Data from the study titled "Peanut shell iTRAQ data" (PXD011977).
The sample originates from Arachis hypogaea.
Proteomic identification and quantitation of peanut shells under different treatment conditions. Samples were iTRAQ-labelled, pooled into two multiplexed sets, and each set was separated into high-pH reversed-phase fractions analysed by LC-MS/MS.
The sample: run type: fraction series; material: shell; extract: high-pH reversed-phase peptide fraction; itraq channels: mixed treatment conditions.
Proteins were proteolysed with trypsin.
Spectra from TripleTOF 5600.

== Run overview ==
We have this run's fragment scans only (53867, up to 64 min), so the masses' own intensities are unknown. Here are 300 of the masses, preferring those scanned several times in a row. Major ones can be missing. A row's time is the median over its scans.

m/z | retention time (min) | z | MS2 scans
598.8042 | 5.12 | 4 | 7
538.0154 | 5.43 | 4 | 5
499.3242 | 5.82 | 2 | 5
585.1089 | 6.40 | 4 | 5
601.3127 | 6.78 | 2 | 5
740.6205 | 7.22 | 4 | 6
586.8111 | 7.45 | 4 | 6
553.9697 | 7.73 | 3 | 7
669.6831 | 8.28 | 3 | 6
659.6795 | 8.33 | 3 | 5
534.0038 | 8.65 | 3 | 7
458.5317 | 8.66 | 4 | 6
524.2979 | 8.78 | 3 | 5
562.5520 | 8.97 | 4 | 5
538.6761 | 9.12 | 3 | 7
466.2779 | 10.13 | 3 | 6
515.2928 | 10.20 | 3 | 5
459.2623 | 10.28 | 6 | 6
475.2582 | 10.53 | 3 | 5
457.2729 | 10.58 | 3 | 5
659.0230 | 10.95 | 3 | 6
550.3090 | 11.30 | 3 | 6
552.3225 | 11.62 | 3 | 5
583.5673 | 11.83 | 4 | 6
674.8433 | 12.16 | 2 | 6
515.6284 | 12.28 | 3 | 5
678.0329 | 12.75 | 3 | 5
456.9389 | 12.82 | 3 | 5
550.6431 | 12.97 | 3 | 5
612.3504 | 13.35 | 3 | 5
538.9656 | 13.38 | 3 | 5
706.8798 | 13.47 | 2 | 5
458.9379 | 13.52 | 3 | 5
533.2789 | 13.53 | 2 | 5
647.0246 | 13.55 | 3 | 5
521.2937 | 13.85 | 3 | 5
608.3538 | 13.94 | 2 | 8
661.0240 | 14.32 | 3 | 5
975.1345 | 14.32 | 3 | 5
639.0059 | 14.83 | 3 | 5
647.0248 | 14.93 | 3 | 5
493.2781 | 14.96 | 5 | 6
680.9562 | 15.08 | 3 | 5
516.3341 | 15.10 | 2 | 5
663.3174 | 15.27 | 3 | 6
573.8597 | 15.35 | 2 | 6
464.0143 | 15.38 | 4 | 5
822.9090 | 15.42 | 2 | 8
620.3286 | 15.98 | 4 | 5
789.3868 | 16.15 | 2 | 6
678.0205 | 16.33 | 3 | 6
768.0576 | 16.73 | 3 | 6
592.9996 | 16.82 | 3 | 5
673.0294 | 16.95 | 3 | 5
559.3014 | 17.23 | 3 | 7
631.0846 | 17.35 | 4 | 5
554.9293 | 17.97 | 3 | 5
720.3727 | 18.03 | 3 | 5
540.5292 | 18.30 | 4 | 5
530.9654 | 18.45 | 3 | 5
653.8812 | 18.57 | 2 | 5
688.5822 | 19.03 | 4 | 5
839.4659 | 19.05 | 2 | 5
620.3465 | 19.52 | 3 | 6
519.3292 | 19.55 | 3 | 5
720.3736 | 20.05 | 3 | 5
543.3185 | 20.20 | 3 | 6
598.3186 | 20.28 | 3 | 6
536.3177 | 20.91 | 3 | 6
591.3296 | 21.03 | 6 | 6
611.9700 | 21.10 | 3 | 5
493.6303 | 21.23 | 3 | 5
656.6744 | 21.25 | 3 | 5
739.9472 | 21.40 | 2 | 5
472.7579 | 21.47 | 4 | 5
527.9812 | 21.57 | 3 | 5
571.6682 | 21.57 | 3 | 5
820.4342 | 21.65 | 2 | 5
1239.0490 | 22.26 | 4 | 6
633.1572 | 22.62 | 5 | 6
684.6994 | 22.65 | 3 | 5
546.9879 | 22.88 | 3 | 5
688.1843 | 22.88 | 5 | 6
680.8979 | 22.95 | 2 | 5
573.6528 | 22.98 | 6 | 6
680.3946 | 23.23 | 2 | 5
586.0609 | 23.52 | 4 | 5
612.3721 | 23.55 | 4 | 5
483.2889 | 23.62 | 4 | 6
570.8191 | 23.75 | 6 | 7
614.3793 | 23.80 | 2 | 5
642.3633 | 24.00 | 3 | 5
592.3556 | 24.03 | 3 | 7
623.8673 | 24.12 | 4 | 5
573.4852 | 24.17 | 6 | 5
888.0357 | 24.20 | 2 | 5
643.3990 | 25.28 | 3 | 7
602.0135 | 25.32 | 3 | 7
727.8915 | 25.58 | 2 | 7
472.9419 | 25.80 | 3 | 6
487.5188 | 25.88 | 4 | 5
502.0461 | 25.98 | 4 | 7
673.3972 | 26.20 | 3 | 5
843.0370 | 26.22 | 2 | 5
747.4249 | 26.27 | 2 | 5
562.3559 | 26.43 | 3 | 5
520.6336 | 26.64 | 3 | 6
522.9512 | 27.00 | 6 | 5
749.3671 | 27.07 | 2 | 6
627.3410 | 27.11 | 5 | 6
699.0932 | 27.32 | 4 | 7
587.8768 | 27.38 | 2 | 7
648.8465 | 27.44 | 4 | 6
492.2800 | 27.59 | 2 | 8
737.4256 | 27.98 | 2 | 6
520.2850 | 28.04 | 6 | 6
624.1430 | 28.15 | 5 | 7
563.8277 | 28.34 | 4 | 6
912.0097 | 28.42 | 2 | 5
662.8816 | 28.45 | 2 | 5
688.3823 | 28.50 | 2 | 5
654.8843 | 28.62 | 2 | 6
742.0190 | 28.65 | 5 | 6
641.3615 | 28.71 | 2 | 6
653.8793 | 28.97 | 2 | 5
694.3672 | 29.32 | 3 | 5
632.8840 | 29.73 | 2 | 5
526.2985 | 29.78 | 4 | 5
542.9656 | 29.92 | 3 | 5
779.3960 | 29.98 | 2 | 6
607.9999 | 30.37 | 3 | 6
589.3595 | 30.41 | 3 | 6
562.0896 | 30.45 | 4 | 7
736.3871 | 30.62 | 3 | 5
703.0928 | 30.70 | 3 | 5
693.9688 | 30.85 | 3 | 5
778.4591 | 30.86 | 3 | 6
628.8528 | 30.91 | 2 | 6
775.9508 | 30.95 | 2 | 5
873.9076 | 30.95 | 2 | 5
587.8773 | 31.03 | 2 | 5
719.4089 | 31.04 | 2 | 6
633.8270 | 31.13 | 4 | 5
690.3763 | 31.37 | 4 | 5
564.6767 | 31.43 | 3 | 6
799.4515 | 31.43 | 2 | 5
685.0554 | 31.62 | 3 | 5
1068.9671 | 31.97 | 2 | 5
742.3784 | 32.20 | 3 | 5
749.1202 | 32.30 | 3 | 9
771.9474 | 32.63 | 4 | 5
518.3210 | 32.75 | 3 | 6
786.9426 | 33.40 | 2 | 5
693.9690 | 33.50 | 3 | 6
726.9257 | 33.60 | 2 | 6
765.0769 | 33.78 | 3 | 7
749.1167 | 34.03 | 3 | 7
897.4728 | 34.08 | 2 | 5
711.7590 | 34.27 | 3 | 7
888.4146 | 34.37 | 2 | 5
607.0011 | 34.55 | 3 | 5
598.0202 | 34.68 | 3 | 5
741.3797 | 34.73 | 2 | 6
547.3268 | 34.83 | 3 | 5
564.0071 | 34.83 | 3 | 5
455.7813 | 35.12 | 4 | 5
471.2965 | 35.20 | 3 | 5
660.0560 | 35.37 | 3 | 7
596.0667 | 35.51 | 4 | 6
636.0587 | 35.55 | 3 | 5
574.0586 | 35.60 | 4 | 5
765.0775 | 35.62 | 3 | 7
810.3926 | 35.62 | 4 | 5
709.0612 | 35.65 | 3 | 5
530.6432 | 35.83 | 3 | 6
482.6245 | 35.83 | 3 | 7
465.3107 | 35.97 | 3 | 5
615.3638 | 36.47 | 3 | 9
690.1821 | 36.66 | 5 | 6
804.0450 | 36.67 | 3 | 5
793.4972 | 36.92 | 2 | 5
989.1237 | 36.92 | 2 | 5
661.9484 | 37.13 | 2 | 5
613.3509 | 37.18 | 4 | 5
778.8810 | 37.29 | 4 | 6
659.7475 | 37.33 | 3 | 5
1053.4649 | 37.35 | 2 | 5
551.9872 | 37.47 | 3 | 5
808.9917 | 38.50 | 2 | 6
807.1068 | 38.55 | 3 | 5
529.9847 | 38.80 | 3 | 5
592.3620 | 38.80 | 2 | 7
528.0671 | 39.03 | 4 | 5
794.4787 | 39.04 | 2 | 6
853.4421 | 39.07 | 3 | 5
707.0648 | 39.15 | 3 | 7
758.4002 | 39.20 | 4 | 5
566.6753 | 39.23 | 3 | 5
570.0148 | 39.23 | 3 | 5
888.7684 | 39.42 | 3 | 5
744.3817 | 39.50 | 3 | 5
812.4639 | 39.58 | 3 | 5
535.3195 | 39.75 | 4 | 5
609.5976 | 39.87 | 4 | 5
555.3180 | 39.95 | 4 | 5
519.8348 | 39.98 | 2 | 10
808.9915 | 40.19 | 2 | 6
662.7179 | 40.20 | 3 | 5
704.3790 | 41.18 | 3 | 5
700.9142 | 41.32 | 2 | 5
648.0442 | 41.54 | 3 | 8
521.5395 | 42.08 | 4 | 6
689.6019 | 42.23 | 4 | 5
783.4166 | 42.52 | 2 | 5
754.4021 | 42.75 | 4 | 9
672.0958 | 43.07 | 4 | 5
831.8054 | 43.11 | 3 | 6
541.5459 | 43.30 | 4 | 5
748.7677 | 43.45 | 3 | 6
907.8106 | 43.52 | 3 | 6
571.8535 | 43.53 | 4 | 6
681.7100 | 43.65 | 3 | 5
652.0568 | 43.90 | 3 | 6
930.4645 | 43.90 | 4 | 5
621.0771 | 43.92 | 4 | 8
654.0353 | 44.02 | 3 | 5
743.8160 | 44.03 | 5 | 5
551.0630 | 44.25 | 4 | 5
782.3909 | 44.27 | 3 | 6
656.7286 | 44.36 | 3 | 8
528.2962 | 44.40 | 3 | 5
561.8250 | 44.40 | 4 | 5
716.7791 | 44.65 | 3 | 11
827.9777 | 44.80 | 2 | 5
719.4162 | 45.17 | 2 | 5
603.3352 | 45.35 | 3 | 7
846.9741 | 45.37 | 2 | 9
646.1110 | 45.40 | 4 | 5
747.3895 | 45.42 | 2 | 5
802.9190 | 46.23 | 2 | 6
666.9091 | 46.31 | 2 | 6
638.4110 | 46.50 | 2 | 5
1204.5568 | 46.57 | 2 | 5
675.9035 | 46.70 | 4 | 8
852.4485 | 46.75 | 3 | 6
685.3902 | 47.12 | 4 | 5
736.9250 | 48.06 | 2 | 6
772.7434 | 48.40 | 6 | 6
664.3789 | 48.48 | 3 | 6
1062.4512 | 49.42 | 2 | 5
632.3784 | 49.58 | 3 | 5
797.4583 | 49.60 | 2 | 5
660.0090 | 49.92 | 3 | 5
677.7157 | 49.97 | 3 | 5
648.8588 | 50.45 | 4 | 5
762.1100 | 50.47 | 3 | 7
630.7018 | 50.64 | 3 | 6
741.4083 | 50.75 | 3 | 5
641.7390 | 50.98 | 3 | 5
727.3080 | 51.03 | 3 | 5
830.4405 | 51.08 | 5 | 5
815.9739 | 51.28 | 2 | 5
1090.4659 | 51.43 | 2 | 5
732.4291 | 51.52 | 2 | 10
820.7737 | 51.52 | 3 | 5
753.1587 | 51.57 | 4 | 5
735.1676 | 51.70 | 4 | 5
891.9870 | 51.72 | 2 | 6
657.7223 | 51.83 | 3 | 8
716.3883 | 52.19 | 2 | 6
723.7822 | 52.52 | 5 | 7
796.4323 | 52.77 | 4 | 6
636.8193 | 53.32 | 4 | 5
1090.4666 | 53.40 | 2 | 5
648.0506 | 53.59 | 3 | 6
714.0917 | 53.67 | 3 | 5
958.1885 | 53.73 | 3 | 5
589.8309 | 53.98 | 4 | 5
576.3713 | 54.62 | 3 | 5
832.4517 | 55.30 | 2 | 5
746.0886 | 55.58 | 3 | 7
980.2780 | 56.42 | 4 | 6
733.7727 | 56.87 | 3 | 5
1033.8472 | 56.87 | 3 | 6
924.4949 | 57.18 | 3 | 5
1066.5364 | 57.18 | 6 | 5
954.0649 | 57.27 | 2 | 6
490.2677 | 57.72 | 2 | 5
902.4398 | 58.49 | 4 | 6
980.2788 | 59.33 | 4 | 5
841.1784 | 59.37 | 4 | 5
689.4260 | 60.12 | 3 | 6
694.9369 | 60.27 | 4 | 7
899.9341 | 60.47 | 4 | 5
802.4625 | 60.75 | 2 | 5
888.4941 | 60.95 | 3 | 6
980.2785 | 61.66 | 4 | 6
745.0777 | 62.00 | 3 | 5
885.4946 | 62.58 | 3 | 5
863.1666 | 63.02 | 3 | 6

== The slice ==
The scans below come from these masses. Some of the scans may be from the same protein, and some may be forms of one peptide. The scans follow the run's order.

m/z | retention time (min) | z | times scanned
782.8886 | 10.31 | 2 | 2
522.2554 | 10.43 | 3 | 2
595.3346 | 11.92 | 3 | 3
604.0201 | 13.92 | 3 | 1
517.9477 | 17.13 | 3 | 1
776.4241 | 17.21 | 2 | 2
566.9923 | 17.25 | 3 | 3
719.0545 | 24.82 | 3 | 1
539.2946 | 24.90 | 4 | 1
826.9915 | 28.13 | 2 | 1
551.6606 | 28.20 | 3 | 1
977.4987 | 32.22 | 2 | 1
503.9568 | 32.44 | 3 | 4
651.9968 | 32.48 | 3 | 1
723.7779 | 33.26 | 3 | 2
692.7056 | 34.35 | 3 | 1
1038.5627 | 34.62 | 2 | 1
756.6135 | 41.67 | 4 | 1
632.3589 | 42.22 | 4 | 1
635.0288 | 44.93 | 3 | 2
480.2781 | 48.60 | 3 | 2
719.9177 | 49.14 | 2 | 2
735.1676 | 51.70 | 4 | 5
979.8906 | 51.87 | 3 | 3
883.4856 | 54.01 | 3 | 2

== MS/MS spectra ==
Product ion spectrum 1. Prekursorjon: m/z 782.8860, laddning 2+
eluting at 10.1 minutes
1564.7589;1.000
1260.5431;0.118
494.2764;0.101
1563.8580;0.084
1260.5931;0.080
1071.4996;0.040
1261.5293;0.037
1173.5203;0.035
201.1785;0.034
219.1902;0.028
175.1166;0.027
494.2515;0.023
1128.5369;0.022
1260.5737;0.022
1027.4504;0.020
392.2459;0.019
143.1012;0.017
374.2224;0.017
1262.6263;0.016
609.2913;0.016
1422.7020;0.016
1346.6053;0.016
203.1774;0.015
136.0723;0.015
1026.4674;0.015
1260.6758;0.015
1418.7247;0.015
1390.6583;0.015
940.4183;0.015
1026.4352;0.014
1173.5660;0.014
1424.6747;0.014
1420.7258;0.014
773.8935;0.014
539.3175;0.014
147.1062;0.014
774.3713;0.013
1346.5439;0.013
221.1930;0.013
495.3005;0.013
Proposed sequence: (+304.21)-SFSSGGEDGYVR
P(correct): 0.90
From: Serine-threonine kinase receptor-associated protein (Ahy_B05g077589, A0A444Z591)
Matched peaks: 175.1166 [y1], 392.2459 [b1], 494.2764 [y4], 539.3175 [b2], 609.2913 [y5], 774.3713 [precursor-NH3^2+], 1026.4352 [y10], 1071.4996 [b8], 1173.5203 [y11], 1390.6583 [b11], 1564.7589 [precursor]

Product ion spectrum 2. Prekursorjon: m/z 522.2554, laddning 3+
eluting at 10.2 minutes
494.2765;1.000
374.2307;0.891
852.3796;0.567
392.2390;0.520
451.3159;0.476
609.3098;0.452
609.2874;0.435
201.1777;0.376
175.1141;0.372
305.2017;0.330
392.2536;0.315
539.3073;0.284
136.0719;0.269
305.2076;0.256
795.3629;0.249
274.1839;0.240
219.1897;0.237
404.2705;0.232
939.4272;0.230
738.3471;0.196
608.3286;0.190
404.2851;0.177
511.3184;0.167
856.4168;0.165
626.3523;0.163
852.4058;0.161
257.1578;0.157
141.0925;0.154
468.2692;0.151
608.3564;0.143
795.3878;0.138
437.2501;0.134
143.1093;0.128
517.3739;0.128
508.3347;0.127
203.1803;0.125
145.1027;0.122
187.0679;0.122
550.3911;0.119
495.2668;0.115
Same neutral mass as scan 1, in a different charge state and at about the same time. Recurring here: that scan's b1, b2 and y4.
Proposed sequence: (+304.21)-SFSSGGEDGYVR
P(correct): 0.99
From: Serine-threonine kinase receptor-associated protein (Ahy_B05g077589, A0A444Z591)
Matched peaks: 257.1578 [y2-NH3], 274.1839 [y2], 392.2390 [b1], 437.2501 [y3], 494.2765 [y4], 511.3184 [a2], 539.3073 [b2], 608.3286 [b3-H2O], 609.3098 [y5], 626.3523 [b3], 738.3471 [y6], 795.3629 [y7], 852.3796 [y8], 939.4272 [y9]

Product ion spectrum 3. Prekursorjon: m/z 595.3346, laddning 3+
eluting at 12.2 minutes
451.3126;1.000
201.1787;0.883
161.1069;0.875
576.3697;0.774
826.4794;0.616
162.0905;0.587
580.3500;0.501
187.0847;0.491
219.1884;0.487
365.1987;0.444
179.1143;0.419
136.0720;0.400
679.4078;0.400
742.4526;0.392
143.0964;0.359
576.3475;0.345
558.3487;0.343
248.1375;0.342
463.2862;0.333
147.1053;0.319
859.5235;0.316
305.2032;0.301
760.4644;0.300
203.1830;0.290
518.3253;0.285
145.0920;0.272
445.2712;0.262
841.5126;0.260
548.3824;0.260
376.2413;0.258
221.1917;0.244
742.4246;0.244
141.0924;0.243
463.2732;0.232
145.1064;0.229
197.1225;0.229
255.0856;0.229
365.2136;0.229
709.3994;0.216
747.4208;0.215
Proposed sequence: (+304.21)-ASLPSVSEEEK(+304.21)
P(correct): 0.98
From: NADH:ubiquinone reductase (non-electrogenic) (Ahy_A02g005816, A0A445E8H6)
Matched peaks: 445.2712 [b2-H2O], 451.3126 [y1], 463.2862 [b2], 548.3824 [a3], 558.3487 [b3-H2O], 576.3697 [b3], 580.3500 [y2], 709.3994 [y3], 742.4526 [b5-H2O], 760.4644 [b5], 841.5126 [b6-H2O], 859.5235 [b6]

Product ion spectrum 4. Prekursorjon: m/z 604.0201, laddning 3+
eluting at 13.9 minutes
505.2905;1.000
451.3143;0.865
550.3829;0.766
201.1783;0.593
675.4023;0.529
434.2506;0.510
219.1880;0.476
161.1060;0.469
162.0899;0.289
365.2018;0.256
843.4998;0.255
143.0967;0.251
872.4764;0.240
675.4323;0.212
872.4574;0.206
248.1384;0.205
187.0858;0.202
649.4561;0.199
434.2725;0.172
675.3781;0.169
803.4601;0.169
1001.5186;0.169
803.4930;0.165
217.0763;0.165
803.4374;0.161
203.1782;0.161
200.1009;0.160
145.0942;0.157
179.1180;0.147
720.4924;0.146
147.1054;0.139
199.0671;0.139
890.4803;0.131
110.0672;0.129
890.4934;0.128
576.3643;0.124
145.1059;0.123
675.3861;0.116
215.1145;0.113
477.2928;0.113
Proposed sequence: (+304.21)-EAVAQSEAAVVK(+304.21)
P(correct): 0.99
From: NADH:ubiquinone reductase (non-electrogenic) (Ahy_A02g005816, A0A445E8H6)
Matched peaks: 200.1009 [int AQ], 434.2506 [b1], 451.3143 [y1], 477.2928 [a2], 505.2905 [b2], 550.3829 [y2], 576.3643 [a3], 649.4561 [y3], 675.4023 [b4], 720.4924 [y4], 803.4601 [b5], 872.4764 [b6-H2O], 890.4934 [b6], 1001.5186 [b7-H2O]

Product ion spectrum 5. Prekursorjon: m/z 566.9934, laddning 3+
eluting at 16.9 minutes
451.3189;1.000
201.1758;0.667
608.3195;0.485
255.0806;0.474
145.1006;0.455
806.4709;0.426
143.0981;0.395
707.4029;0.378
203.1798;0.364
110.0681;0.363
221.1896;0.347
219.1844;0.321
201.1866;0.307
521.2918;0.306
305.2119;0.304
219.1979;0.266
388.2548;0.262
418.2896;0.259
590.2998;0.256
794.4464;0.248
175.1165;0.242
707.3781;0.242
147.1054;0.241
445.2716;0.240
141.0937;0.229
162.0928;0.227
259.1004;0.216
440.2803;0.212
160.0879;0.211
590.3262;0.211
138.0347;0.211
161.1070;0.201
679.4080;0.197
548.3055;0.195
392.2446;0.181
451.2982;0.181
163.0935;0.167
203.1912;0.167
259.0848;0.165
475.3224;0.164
Proposed sequence: (+304.21)-SESVVVDIDK(+304.21)
P(correct): 0.98
From: CNNM transmembrane domain-containing protein (Ahy_B01g055853, A0A445AXC5)
Matched peaks: 305.2119 [tag ion], 392.2446 [b1], 451.3189 [y1], 521.2918 [b2], 590.2998 [b3-H2O], 608.3195 [b3], 707.3781 [b4], 794.4464 [y4], 806.4709 [b5]

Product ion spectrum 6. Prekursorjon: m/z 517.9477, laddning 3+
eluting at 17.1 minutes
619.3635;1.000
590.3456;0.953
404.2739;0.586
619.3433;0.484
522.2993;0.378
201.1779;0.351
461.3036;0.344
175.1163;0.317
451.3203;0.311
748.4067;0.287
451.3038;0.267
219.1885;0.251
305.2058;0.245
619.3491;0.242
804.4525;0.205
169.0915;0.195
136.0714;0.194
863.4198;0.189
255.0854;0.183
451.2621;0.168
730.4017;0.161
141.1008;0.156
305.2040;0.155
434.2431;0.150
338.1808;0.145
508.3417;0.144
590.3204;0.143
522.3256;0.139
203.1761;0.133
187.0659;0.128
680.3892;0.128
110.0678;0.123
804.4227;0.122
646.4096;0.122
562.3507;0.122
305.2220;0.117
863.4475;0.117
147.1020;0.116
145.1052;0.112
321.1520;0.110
Proposed sequence: (+304.21)-VGEVDEPAIYR
P(correct): 0.99
From: Dolichyl-diphosphooligosaccharide--protein glycosyltransferase 48 kDa subunit (Ahy_B03g068147, A0A445A8R7)
Matched peaks: 175.1163 [y1], 321.1520 [y2-NH3], 338.1808 [y2], 404.2739 [b1], 434.2431 [y3-NH3], 451.2621 [y3], 461.3036 [b2], 522.2993 [y4], 562.3507 [a3], 590.3456 [b3], 619.3491 [y5], 730.4017 [y6-H2O], 748.4067 [y6], 804.4525 [b5], 863.4198 [y7]

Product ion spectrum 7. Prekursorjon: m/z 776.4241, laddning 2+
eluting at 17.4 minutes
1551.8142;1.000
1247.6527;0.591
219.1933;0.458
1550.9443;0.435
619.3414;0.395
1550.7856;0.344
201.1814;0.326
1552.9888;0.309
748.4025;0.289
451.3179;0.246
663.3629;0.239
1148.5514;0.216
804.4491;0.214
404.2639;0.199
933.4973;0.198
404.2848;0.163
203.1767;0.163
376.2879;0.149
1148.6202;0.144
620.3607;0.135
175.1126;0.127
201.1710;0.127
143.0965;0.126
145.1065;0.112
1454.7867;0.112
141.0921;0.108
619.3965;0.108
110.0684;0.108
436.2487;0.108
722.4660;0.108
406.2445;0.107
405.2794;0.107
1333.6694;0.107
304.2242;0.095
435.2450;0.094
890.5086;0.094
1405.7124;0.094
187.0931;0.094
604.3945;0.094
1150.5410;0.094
The same neutral mass as scan 6, in a different charge state and at about the same time. The peaks in common include scan 6's b1, b5 and y6.
Proposed sequence: (+304.21)-VGEVDEPAIYR
P(correct): 0.90
From: Dolichyl-diphosphooligosaccharide--protein glycosyltransferase 48 kDa subunit (Ahy_B03g068147, A0A445A8R7)
Matched peaks: 376.2879 [a1], 404.2848 [b1], 748.4025 [y6], 804.4491 [b5], 933.4973 [b6], 1148.5514 [y10]

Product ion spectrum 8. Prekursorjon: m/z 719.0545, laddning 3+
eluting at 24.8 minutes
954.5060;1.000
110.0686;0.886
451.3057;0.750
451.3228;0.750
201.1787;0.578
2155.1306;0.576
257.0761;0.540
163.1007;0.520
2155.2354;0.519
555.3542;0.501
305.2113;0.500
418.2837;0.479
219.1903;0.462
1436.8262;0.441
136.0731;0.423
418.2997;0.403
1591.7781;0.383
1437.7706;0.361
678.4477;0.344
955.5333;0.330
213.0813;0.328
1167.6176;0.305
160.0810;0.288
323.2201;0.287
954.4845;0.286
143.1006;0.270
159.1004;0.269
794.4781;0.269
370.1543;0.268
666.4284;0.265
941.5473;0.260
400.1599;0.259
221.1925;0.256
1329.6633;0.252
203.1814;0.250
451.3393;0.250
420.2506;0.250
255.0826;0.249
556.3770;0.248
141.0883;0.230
Proposed sequence: (+304.21)-LHHFDPDYFNIK(+304.21) with an M+1 precursor
P(correct): 0.98
From: Serine-threonine kinase receptor-associated protein (Ahy_B05g077589, A0A444Z591)
Matched peaks: 110.0686 [immonium H], 136.0731 [immonium Y], 418.2997 [b1], 420.2506 [b4^2+], 451.3228 [y1], 555.3542 [b2], 678.4477 [y3], 954.5060 [b5], 1329.6633 [b8]

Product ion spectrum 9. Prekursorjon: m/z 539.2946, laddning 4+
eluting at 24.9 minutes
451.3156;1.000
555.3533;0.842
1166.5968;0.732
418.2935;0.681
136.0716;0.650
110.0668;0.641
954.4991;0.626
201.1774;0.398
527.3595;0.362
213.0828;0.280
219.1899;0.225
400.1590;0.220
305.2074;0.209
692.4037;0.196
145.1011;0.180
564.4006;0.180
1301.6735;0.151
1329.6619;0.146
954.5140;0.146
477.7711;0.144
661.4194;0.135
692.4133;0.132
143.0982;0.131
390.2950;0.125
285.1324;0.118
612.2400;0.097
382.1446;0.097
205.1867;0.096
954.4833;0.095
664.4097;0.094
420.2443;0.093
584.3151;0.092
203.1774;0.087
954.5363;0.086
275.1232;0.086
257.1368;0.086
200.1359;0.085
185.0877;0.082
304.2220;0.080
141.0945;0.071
Proposed sequence: (+304.21)-LHHFDPDYFNIK(+304.21)
P(correct): 0.99
From: Serine-threonine kinase receptor-associated protein (Ahy_B05g077589, A0A444Z591)
Matched peaks: 257.1368 [int HF-CO], 275.1232 [int HH], 285.1324 [int HF], 390.2950 [a1], 400.1590 [int HFD], 418.2935 [b1], 420.2443 [b4^2+], 451.3156 [y1], 527.3595 [a2], 555.3533 [b2], 564.4006 [y2], 661.4194 [y3-NH3], 664.4097 [a3], 692.4133 [b3], 954.5140 [b5], 1166.5968 [b7], 1329.6619 [b8]

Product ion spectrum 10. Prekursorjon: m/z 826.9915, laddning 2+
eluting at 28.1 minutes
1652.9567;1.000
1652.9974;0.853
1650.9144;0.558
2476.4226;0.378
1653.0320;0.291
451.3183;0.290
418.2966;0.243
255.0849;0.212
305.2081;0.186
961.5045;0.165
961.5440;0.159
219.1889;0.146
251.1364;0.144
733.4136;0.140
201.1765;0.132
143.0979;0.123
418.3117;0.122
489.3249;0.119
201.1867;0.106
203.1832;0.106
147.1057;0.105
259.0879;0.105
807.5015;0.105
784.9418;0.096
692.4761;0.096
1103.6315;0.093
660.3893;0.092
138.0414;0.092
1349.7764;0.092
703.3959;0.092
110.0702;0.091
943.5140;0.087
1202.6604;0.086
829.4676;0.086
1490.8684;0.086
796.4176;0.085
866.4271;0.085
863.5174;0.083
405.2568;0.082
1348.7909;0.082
Proposed sequence: (+304.21)-LAEDIDAAVK(+304.21)
P(correct): 0.95
From: AAA+ ATPase domain-containing protein (Ahy_A03g010386, A0A445DM32)
Matched peaks: 418.2966 [b1], 451.3183 [y1], 489.3249 [b2], 733.4136 [b4], 807.5015 [y5], 943.5140 [b6-H2O], 961.5045 [b6], 1202.6604 [b9]

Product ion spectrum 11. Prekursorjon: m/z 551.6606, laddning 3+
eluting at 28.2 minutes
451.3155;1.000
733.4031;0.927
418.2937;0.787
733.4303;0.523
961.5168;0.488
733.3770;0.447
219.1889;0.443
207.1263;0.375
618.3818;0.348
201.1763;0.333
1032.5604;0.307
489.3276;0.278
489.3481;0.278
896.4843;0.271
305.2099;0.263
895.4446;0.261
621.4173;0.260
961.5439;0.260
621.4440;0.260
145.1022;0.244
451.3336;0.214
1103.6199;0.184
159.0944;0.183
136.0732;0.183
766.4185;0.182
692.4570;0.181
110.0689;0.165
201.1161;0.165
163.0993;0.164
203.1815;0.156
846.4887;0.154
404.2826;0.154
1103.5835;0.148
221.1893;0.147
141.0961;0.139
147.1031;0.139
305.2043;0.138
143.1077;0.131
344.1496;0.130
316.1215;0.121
Same neutral mass as scan 10, in a different charge state and at about the same time. The peaks in common include that scan's b1, b2, b4, b6 and y1.
Proposed sequence: (+304.21)-LAEDIDAAVK(+304.21)
P(correct): 0.99
From: AAA+ ATPase domain-containing protein (Ahy_A03g010386, A0A445DM32)
Matched peaks: 305.2099 [tag ion], 418.2937 [b1], 451.3155 [y1], 489.3276 [b2], 618.3818 [b3], 621.4173 [y3], 692.4570 [y4], 733.4031 [b4], 846.4887 [b5], 961.5168 [b6], 1032.5604 [b7], 1103.5835 [b8]

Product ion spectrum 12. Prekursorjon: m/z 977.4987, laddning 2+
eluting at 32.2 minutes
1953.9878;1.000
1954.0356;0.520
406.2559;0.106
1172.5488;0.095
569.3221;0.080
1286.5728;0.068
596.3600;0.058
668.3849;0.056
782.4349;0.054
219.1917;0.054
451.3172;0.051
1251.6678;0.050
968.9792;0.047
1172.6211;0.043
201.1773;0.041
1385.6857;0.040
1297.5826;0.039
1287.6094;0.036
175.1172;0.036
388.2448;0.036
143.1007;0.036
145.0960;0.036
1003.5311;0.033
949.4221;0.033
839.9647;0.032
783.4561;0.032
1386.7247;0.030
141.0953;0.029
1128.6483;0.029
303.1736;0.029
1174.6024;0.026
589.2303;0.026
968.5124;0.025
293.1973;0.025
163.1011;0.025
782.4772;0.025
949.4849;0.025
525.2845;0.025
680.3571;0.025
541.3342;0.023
Proposed sequence: (+304.21)-TYVNPYMTFTEAGR
P(correct): 0.90
From: Protein transport protein Sec24-like (Ahy_B06g080897, A0A444YJC7)
Matched peaks: 175.1172 [y1], 303.1736 [y3], 406.2559 [b1], 541.3342 [a2], 569.3221 [b2], 668.3849 [b3], 782.4349 [b4], 968.9792 [precursor-NH3^2+], 1172.5488 [y10], 1286.5728 [y11]

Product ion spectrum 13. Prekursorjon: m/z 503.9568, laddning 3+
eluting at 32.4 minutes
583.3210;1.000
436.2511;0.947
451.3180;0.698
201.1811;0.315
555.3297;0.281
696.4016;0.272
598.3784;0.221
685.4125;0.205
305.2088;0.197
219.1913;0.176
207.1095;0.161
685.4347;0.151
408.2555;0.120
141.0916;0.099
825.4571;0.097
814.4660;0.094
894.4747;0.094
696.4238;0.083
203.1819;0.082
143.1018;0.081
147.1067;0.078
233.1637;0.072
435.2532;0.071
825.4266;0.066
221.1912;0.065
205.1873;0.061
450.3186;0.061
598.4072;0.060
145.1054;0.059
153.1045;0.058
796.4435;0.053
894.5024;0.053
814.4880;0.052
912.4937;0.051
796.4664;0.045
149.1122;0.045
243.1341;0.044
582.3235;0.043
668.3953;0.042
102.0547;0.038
Proposed sequence: (+304.21)-MFIESFK(+304.21)
P(correct): 0.99
From: inositol-3-phosphate synthase (Ahy_A03g011898, A0A444ZX63)
Matched peaks: 102.0547 [immonium E], 243.1341 [int IE], 408.2555 [a1], 436.2511 [b1], 451.3180 [y1], 555.3297 [a2], 583.3210 [b2], 598.3784 [y2], 668.3953 [y3-NH3], 685.4125 [y3], 696.4016 [b3], 796.4435 [y4-H2O], 814.4660 [y4], 825.4571 [b4], 894.4747 [b5-H2O], 912.4937 [b5]

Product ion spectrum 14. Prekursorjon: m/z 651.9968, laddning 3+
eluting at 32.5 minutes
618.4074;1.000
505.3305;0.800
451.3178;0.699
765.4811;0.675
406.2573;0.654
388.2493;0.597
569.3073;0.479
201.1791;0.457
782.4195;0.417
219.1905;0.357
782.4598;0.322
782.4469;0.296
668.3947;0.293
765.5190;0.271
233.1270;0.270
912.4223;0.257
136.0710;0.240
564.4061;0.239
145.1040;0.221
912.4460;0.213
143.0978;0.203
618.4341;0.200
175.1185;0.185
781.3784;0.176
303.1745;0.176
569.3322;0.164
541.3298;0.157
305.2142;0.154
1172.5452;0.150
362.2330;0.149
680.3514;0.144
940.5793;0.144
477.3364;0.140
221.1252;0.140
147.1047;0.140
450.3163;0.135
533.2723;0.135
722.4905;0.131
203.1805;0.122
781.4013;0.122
Same neutral mass as scan 12, at another charge and at about the same time. Shared peaks include scan 12's b1, b2, b3, b4, y1, y3 and y10.
Proposed sequence: (+304.21)-TYVNPYMTFTEAGR
P(correct): 0.99
From: Protein transport protein Sec24-like (Ahy_B06g080897, A0A444YJC7)
Matched peaks: 175.1185 [y1], 303.1745 [y3], 305.2142 [tag ion], 406.2573 [b1], 533.2723 [y5], 541.3298 [a2], 569.3322 [b2], 668.3947 [b3], 781.3784 [y7], 782.4469 [b4], 912.4223 [y8], 1172.5452 [y10]

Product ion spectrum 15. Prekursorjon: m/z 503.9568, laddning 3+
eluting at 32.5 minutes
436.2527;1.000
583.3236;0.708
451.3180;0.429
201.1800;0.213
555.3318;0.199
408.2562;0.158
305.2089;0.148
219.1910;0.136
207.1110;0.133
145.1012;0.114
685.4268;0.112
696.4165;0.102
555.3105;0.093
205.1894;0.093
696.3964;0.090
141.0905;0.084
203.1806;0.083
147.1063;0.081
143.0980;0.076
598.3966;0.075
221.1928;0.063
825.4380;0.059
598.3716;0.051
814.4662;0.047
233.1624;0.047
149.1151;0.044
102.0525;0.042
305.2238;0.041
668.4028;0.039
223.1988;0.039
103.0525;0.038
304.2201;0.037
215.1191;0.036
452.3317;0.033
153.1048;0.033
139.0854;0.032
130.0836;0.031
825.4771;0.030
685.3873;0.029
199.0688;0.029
Same precursor as scan 13 and at about the same time. Shared peaks include that scan's b1, b2, b3, b4, y1, y3 and y4.
Proposed sequence: (+304.21)-MFIESFK(+304.21)
P(correct): 0.99
From: inositol-3-phosphate synthase (Ahy_A03g011898, A0A444ZX63)
Matched peaks: 408.2562 [a1], 436.2527 [b1], 451.3180 [y1], 555.3318 [a2], 583.3236 [b2], 598.3966 [y2], 668.4028 [a3], 685.4268 [y3], 696.3964 [b3], 814.4662 [y4], 825.4380 [b4]

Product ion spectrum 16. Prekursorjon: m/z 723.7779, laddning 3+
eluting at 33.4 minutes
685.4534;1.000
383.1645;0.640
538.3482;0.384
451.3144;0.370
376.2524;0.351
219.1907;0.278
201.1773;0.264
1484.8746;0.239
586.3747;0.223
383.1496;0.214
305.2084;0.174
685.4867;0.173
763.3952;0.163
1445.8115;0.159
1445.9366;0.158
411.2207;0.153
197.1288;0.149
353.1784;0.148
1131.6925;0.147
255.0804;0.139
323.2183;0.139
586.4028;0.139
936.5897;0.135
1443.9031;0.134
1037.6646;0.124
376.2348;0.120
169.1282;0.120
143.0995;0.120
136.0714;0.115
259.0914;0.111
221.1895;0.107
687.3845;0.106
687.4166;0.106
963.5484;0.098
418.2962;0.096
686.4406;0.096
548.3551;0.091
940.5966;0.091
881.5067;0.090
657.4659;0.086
Proposed sequence: (+304.21)-APLVPPGTPVVNALSK(+304.21) with an M+1 precursor
P(correct): 0.30
Close rivals: (+304.21)-APLVPPGTPVVN(+0.98)ALSK(+304.21) [0.25]
Deamidation and a 13C precursor both add about 1 Da.
From: inositol-3-phosphate synthase (Ahy_A03g011898, A0A444ZX63), if the peptide is right
Matched peaks, assuming the first: 353.1784 [int PPGT], 376.2524 [b1], 451.3144 [y1], 538.3482 [y2], 685.4534 [b4], 936.5897 [b7], 1131.6925 [y8]

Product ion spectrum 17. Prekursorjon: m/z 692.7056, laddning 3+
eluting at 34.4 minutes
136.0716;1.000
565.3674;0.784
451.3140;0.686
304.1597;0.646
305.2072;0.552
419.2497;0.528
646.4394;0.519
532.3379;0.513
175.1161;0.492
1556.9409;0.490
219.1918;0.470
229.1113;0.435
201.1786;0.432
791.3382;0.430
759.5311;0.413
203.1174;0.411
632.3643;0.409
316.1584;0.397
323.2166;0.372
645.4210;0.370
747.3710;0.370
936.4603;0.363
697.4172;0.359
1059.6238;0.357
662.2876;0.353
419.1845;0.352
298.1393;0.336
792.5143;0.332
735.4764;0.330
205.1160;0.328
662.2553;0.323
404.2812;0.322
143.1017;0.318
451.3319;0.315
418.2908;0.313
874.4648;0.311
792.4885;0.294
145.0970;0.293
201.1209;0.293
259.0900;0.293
Proposed sequence: (+304.21)-LFIGGVSYSTDEQSLR
P(correct): 0.90
From: RRM domain-containing protein (Ahy_B10g105262, A0A444X7K9)
Matched peaks: 175.1161 [y1], 418.2908 [b1], 565.3674 [b2], 735.4764 [b4], 747.3710 [y6], 792.4885 [b5]

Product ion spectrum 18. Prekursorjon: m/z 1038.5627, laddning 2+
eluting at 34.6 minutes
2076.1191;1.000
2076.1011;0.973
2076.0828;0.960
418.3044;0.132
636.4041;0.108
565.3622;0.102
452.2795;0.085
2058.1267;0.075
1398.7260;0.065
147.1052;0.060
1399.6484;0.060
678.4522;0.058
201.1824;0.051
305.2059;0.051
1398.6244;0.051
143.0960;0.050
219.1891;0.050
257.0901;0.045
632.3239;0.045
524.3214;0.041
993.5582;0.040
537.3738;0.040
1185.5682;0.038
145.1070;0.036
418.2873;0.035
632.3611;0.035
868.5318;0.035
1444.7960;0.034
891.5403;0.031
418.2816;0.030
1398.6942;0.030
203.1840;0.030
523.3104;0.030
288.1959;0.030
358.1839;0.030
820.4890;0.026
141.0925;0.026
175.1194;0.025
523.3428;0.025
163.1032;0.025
Proposed sequence: (+304.21)-LFIGGVSYSTDEQSLR
P(correct): 0.90
From: RRM domain-containing protein (Ahy_B10g105262, A0A444X7K9)
Matched peaks: 175.1194 [y1], 418.3044 [b1], 537.3738 [a2], 565.3622 [b2], 632.3239 [y5], 678.4522 [b3], 1398.6244 [y13], 2076.0828 [precursor]

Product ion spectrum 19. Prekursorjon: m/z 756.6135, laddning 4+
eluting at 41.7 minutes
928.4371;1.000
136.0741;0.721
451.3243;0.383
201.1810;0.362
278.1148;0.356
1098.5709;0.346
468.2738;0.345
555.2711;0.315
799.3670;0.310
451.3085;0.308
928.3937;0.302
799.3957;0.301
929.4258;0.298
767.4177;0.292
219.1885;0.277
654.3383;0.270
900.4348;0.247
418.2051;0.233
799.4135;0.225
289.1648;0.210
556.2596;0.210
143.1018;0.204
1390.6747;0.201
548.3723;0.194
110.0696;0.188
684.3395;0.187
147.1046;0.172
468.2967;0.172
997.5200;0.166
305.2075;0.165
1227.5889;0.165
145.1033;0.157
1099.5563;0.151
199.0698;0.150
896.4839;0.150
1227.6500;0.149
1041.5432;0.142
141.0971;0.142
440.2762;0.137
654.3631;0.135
Proposed sequence: (+304.21)-YSEDEIESVYNYETTELVHENR
P(correct): 0.95
From: a variant or close relative of inositol-3-phosphate synthase (Ahy_A03g011898, A0A444ZX63)
Matched peaks: 110.0696 [immonium H], 136.0741 [immonium Y], 278.1148 [int YN], 289.1648 [y2], 418.2051 [y3], 440.2762 [a1], 468.2738 [b1], 555.2711 [y4], 654.3383 [y5], 684.3395 [b3], 767.4177 [y6], 799.3670 [b4], 896.4839 [y7], 900.4348 [a5], 928.4371 [b5], 997.5200 [y8], 1098.5709 [y9], 1227.5889 [y10], 1390.6747 [y11]

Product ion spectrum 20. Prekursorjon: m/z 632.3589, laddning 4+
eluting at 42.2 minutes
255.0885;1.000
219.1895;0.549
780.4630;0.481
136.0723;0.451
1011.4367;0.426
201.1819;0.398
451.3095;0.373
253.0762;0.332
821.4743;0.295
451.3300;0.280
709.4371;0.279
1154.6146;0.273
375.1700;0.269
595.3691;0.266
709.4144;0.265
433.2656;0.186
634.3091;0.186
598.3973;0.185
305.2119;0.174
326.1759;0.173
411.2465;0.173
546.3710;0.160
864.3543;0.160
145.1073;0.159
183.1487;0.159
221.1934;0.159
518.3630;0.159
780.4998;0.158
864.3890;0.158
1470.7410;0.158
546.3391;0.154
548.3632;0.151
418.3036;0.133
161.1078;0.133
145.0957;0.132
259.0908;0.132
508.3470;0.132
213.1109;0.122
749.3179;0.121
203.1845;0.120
Proposed sequence: (+304.21)-QLYAPYNILPLDPESGK(+304.21)
P(correct): 0.99
From: 1,3-beta-glucan synthase (Ahy_A07g036037, A0A445CF14)
Matched peaks: 305.2119 [tag ion], 433.2656 [b1], 451.3095 [y1], 508.3470 [y2], 518.3630 [a2], 595.3691 [y3], 709.4144 [b3], 780.4630 [b4], 821.4743 [y5], 1154.6146 [b7]

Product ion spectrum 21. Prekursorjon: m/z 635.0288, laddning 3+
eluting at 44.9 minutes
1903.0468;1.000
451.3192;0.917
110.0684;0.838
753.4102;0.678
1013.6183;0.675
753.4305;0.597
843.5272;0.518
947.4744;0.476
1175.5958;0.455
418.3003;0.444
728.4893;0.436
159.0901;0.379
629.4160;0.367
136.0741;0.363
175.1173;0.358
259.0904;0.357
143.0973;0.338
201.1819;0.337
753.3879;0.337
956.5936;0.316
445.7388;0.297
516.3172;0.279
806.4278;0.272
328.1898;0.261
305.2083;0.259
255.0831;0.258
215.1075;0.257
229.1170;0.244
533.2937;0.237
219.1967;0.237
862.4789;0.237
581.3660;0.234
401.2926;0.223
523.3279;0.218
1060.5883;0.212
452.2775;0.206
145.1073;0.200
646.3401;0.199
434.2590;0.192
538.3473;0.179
Proposed sequence: (+304.21)-LYGDHGLDVIDILR
P(correct): 0.99
From: Histone deacetylase interacting domain-containing protein (Ahy_B10g105361, A0A444X889)
Matched peaks: 110.0684 [immonium H], 136.0741 [immonium Y], 175.1173 [y1], 328.1898 [int LDV], 401.2926 [y3], 418.3003 [b1], 445.7388 [b5^2+], 516.3172 [y4], 581.3660 [b2], 753.4102 [b4], 947.4744 [b6], 956.5936 [y8], 1013.6183 [y9], 1060.5883 [b7], 1175.5958 [b8]

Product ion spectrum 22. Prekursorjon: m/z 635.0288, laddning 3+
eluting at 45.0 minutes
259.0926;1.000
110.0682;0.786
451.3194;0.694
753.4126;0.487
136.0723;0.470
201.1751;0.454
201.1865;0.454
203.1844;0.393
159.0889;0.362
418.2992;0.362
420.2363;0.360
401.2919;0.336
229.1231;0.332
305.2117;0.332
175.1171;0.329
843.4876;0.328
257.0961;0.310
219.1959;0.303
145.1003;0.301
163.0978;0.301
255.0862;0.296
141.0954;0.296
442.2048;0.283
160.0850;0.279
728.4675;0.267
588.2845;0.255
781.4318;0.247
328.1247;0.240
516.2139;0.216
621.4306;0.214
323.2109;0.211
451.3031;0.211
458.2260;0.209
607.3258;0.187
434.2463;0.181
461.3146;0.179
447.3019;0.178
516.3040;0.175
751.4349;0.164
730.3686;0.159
The same precursor as scan 21 and at about the same time. The peaks in common include scan 21's b1, b4, y1, y3 and y4.
Proposed sequence: (+304.21)-LYGDHGLDVIDILR
P(correct): 0.99
From: Histone deacetylase interacting domain-containing protein (Ahy_B10g105361, A0A444X889)
Matched peaks: 175.1171 [y1], 305.2117 [tag ion], 401.2919 [y3], 418.2992 [b1], 516.3040 [y4], 728.4675 [y6], 753.4126 [b4], 843.4876 [y7]

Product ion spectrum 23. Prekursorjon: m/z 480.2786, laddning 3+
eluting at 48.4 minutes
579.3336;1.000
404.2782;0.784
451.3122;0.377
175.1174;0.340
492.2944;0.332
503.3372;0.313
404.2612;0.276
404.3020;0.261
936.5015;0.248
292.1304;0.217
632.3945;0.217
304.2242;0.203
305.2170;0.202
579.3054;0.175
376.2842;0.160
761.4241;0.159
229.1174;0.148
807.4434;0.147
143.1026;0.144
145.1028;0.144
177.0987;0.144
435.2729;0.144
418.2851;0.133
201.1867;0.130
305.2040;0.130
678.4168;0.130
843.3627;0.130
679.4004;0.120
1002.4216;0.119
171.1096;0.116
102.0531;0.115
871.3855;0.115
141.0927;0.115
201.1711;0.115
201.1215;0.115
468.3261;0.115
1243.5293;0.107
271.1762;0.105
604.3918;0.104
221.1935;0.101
Proposed sequence: (+304.21)-VVEEVSGFLR
P(correct): 0.99
From: Alpha/beta hydrolase fold-3 domain-containing protein (Ahy_A06g030031, A0A445CUY6)
Matched peaks: 175.1174 [y1], 229.1174 [int VE], 271.1762 [y2-NH3], 292.1304 [int SGF], 376.2842 [a1], 404.2782 [b1], 435.2729 [y3], 492.2944 [y4], 579.3336 [y5], 604.3918 [a3], 632.3945 [b3], 761.4241 [b4], 807.4434 [y7]

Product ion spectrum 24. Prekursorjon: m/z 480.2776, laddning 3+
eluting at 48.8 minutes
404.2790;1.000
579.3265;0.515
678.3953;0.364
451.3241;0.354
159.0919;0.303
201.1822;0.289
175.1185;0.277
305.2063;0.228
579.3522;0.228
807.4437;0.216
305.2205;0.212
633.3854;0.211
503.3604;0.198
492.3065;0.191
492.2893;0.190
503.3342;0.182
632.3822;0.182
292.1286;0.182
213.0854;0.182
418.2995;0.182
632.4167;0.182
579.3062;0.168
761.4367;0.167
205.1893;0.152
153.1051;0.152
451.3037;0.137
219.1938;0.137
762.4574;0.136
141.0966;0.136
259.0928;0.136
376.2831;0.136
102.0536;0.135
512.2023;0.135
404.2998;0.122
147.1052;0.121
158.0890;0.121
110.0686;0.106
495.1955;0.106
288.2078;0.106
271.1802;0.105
The same precursor as scan 23 and at about the same time. Shared peaks include that scan's b1, b3, b4, y1, y4, y5 and y7.
Proposed sequence: (+304.21)-VVEEVSGFLR
P(correct): 0.99
From: Alpha/beta hydrolase fold-3 domain-containing protein (Ahy_A06g030031, A0A445CUY6)
Matched peaks: 175.1185 [y1], 271.1802 [y2-NH3], 288.2078 [y2], 292.1286 [int SGF], 376.2831 [a1], 404.2790 [b1], 492.2893 [y4], 579.3265 [y5], 632.3822 [b3], 678.3953 [y6], 761.4367 [b4], 807.4437 [y7]

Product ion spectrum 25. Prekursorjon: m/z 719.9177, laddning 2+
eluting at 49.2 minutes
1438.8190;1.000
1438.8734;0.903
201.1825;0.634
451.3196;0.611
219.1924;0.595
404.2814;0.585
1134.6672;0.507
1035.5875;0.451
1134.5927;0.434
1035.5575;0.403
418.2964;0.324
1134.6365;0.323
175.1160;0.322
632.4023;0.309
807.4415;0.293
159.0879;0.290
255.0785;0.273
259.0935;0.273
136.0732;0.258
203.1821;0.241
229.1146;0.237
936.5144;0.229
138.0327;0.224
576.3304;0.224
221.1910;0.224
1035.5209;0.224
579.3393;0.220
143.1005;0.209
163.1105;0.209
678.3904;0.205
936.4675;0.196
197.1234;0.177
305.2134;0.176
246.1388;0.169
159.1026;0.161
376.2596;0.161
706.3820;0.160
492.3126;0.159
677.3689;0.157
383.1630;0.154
Same neutral mass as scan 23, in a different charge state. Shared peaks include that scan's b1, b3, y1 and y7.
Proposed sequence: (+304.21)-VVEEVSGFLR
P(correct): 0.99
From: Alpha/beta hydrolase fold-3 domain-containing protein (Ahy_A06g030031, A0A445CUY6)
Matched peaks: 175.1160 [y1], 305.2134 [tag ion], 404.2814 [b1], 632.4023 [b3], 678.3904 [y6], 807.4415 [y7], 936.4675 [y8], 1035.5575 [y9], 1438.8190 [precursor]

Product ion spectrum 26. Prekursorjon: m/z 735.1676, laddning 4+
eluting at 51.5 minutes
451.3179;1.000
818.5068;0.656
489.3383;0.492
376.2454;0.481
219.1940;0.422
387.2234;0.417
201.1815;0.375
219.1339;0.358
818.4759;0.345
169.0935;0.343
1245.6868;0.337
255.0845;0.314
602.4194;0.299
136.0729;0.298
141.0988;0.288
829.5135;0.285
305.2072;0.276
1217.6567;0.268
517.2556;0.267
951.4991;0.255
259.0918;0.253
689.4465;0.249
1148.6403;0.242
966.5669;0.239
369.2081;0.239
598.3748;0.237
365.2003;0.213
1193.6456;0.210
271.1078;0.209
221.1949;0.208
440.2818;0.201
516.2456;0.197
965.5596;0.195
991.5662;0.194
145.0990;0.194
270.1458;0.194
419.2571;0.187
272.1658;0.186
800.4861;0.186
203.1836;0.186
Proposed sequence: (+304.21)-ALLSEFVEIPAENRVPPSTPVPATV
P(correct): 0.90
From: AAA+ ATPase domain-containing protein (Ahy_A03g010386, A0A445DM32)
Matched peaks: 219.1339 [y2], 270.1458 [int PAT], 272.1658 [y3-H2O], 369.2081 [y4-H2O], 376.2454 [b1], 387.2234 [y4], 489.3383 [b2], 602.4194 [b3], 689.4465 [b4], 800.4861 [b5-H2O], 818.5068 [b5], 965.5596 [b6], 1217.6567 [b20-H2O^2+]

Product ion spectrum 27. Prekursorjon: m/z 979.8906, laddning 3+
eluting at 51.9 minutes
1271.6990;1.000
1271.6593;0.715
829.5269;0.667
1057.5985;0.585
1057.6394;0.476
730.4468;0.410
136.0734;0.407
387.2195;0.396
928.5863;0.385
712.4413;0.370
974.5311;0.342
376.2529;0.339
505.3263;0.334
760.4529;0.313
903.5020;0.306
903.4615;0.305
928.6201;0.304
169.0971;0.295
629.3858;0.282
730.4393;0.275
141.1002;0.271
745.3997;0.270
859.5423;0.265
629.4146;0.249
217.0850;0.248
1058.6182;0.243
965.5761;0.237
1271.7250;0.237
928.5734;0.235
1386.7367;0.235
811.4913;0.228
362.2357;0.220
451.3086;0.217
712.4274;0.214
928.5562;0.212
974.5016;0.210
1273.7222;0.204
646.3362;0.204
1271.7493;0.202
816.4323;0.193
Same neutral mass as scan 26, at another charge and at about the same time. Recurring here: that scan's b1, b6 and y4.
Proposed sequence: (+304.21)-ALLSEFVEIPAENRVPPSTPVPATV
P(correct): 0.60
From: AAA+ ATPase domain-containing protein (Ahy_A03g010386, A0A445DM32), if the peptide is right
Matched peaks: 376.2529 [b1], 387.2195 [y4], 816.4323 [y16^2+], 965.5761 [b6]
Probable second peptide in the scan: (+304.21)-GGPLTVVEYSELDPSLASAVNQATGR (3+), giving 730.4393 [b5], 745.3997 [y7], 903.4615 [y9], 928.5734 [b7], 974.5016 [y10]

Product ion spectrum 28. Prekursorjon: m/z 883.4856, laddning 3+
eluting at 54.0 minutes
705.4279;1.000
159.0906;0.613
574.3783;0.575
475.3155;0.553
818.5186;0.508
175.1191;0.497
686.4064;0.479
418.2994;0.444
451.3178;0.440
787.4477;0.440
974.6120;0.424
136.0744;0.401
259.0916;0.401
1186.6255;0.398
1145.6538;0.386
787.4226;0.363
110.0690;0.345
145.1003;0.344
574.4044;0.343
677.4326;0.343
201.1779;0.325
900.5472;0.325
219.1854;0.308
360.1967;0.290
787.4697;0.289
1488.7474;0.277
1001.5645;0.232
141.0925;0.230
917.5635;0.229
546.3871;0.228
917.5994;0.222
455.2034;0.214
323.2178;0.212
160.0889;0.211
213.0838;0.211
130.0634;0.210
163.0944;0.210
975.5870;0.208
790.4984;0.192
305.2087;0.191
Proposed sequence: (+304.21)-LGVMLVGWGGNN(+0.98)GSTLTGGVIANR
P(correct): 0.60
Close rivals: (+304.21)-LGVMLVGWGGN(+0.98)NGSTLTGGVIANR [0.20]; (+304.21)-LGVMLVGWGGNNGSTLTGGVIANR with an M+1 precursor [0.15]
From: inositol-3-phosphate synthase (Ahy_A03g011898, A0A444ZX63)
Matched peaks, assuming the first: 159.0906 [immonium W], 175.1191 [y1], 360.1967 [y3], 418.2994 [b1], 475.3155 [b2], 546.3871 [a3], 574.3783 [b3], 677.4326 [a4], 686.4064 [y7], 705.4279 [b4], 787.4477 [y8], 818.5186 [b5], 917.5635 [b6], 974.6120 [b7], 1001.5645 [y10], 1488.7474 [y16]

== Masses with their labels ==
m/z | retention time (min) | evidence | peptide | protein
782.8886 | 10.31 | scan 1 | (+304.21)-SFSSGGEDGYVR | Serine-threonine kinase receptor-associated protein (A0A444Z591)
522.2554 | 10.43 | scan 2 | (+304.21)-SFSSGGEDGYVR | Serine-threonine kinase receptor-associated protein (A0A444Z591)
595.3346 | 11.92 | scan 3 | (+304.21)-ASLPSVSEEEK(+304.21) | NADH:ubiquinone reductase (non-electrogenic) (A0A445E8H6)
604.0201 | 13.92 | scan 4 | (+304.21)-EAVAQSEAAVVK(+304.21) | NADH:ubiquinone reductase (non-electrogenic) (A0A445E8H6)
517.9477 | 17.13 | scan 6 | (+304.21)-VGEVDEPAIYR | Dolichyl-diphosphooligosaccharide--protein glycosyltransferase 48 kDa subunit (A0A445A8R7)
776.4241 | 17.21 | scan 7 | (+304.21)-VGEVDEPAIYR | Dolichyl-diphosphooligosaccharide--protein glycosyltransferase 48 kDa subunit (A0A445A8R7)
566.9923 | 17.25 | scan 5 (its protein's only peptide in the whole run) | (+304.21)-SESVVVDIDK(+304.21) | CNNM transmembrane domain-containing protein (A0A445AXC5) (rests on one peptide)
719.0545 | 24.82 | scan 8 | (+304.21)-LHHFDPDYFNIK(+304.21) with an M+1 precursor | Serine-threonine kinase receptor-associated protein (A0A444Z591)
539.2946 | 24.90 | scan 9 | (+304.21)-LHHFDPDYFNIK(+304.21) | Serine-threonine kinase receptor-associated protein (A0A444Z591)
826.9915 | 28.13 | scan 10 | (+304.21)-LAEDIDAAVK(+304.21) | AAA+ ATPase domain-containing protein (A0A445DM32)
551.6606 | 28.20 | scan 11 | (+304.21)-LAEDIDAAVK(+304.21) | AAA+ ATPase domain-containing protein (A0A445DM32)
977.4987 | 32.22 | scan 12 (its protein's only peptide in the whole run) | (+304.21)-TYVNPYMTFTEAGR | Protein transport protein Sec24-like (A0A444YJC7) (rests on one peptide)
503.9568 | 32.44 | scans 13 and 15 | (+304.21)-MFIESFK(+304.21) | inositol-3-phosphate synthase (A0A444ZX63)
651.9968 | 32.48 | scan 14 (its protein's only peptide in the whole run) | (+304.21)-TYVNPYMTFTEAGR | Protein transport protein Sec24-like (A0A444YJC7) (rests on one peptide)
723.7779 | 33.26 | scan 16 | (+304.21)-APLVPPGTPVVNALSK(+304.21) with an M+1 precursor (only a guess) | inositol-3-phosphate synthase (A0A444ZX63), if the peptide is right
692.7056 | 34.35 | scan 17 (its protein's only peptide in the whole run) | (+304.21)-LFIGGVSYSTDEQSLR | RRM domain-containing protein (A0A444X7K9) (rests on one peptide)
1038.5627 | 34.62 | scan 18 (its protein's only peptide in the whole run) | (+304.21)-LFIGGVSYSTDEQSLR | RRM domain-containing protein (A0A444X7K9) (rests on one peptide)
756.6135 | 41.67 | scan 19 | (+304.21)-YSEDEIESVYNYETTELVHENR | a variant or close relative of inositol-3-phosphate synthase (A0A444ZX63)
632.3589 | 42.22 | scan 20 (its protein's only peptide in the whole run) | (+304.21)-QLYAPYNILPLDPESGK(+304.21) | 1,3-beta-glucan synthase (A0A445CF14) (rests on one peptide)
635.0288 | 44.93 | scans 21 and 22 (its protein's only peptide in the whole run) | (+304.21)-LYGDHGLDVIDILR | Histone deacetylase interacting domain-containing protein (A0A444X889) (rests on one peptide)
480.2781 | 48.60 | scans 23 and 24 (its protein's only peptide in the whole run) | (+304.21)-VVEEVSGFLR | Alpha/beta hydrolase fold-3 domain-containing protein (A0A445CUY6) (rests on one peptide)
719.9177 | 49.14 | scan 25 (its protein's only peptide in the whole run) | (+304.21)-VVEEVSGFLR | Alpha/beta hydrolase fold-3 domain-containing protein (A0A445CUY6) (rests on one peptide)
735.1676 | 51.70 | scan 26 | (+304.21)-ALLSEFVEIPAENRVPPSTPVPATV | AAA+ ATPase domain-containing protein (A0A445DM32)
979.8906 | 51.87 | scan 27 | (+304.21)-ALLSEFVEIPAENRVPPSTPVPATV (uncertain) | AAA+ ATPase domain-containing protein (A0A445DM32), if the peptide is right
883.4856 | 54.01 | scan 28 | (+304.21)-LGVMLVGWGGNN(+0.98)GSTLTGGVIANR (modification uncertain) | inositol-3-phosphate synthase (A0A444ZX63)

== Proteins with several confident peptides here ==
- Scans 1, 2, 8 and 9: 2 peptides of Serine-threonine kinase receptor-associated protein (Ahy_B05g077589, A0A444Z591). These scans cover residues 123-146 of its 147 residues.
- Scans 3 and 4: 2 peptides of NADH:ubiquinone reductase (non-electrogenic) (Ahy_A02g005816, A0A445E8H6). These scans cover residues 40-51 and 206-216 of its 580 residues.
- Scans 10, 11 and 26: 2 peptides of AAA+ ATPase domain-containing protein (Ahy_A03g010386, A0A445DM32). These scans cover residues 626-635 and 676-700 of its 700 residues. Scan 27 may belong here too.
- Scans 13, 15, 19 and 28: 3 peptides of inositol-3-phosphate synthase (Ahy_A03g011898, A0A444ZX63) or of its close relatives. Scan 16 may belong here too.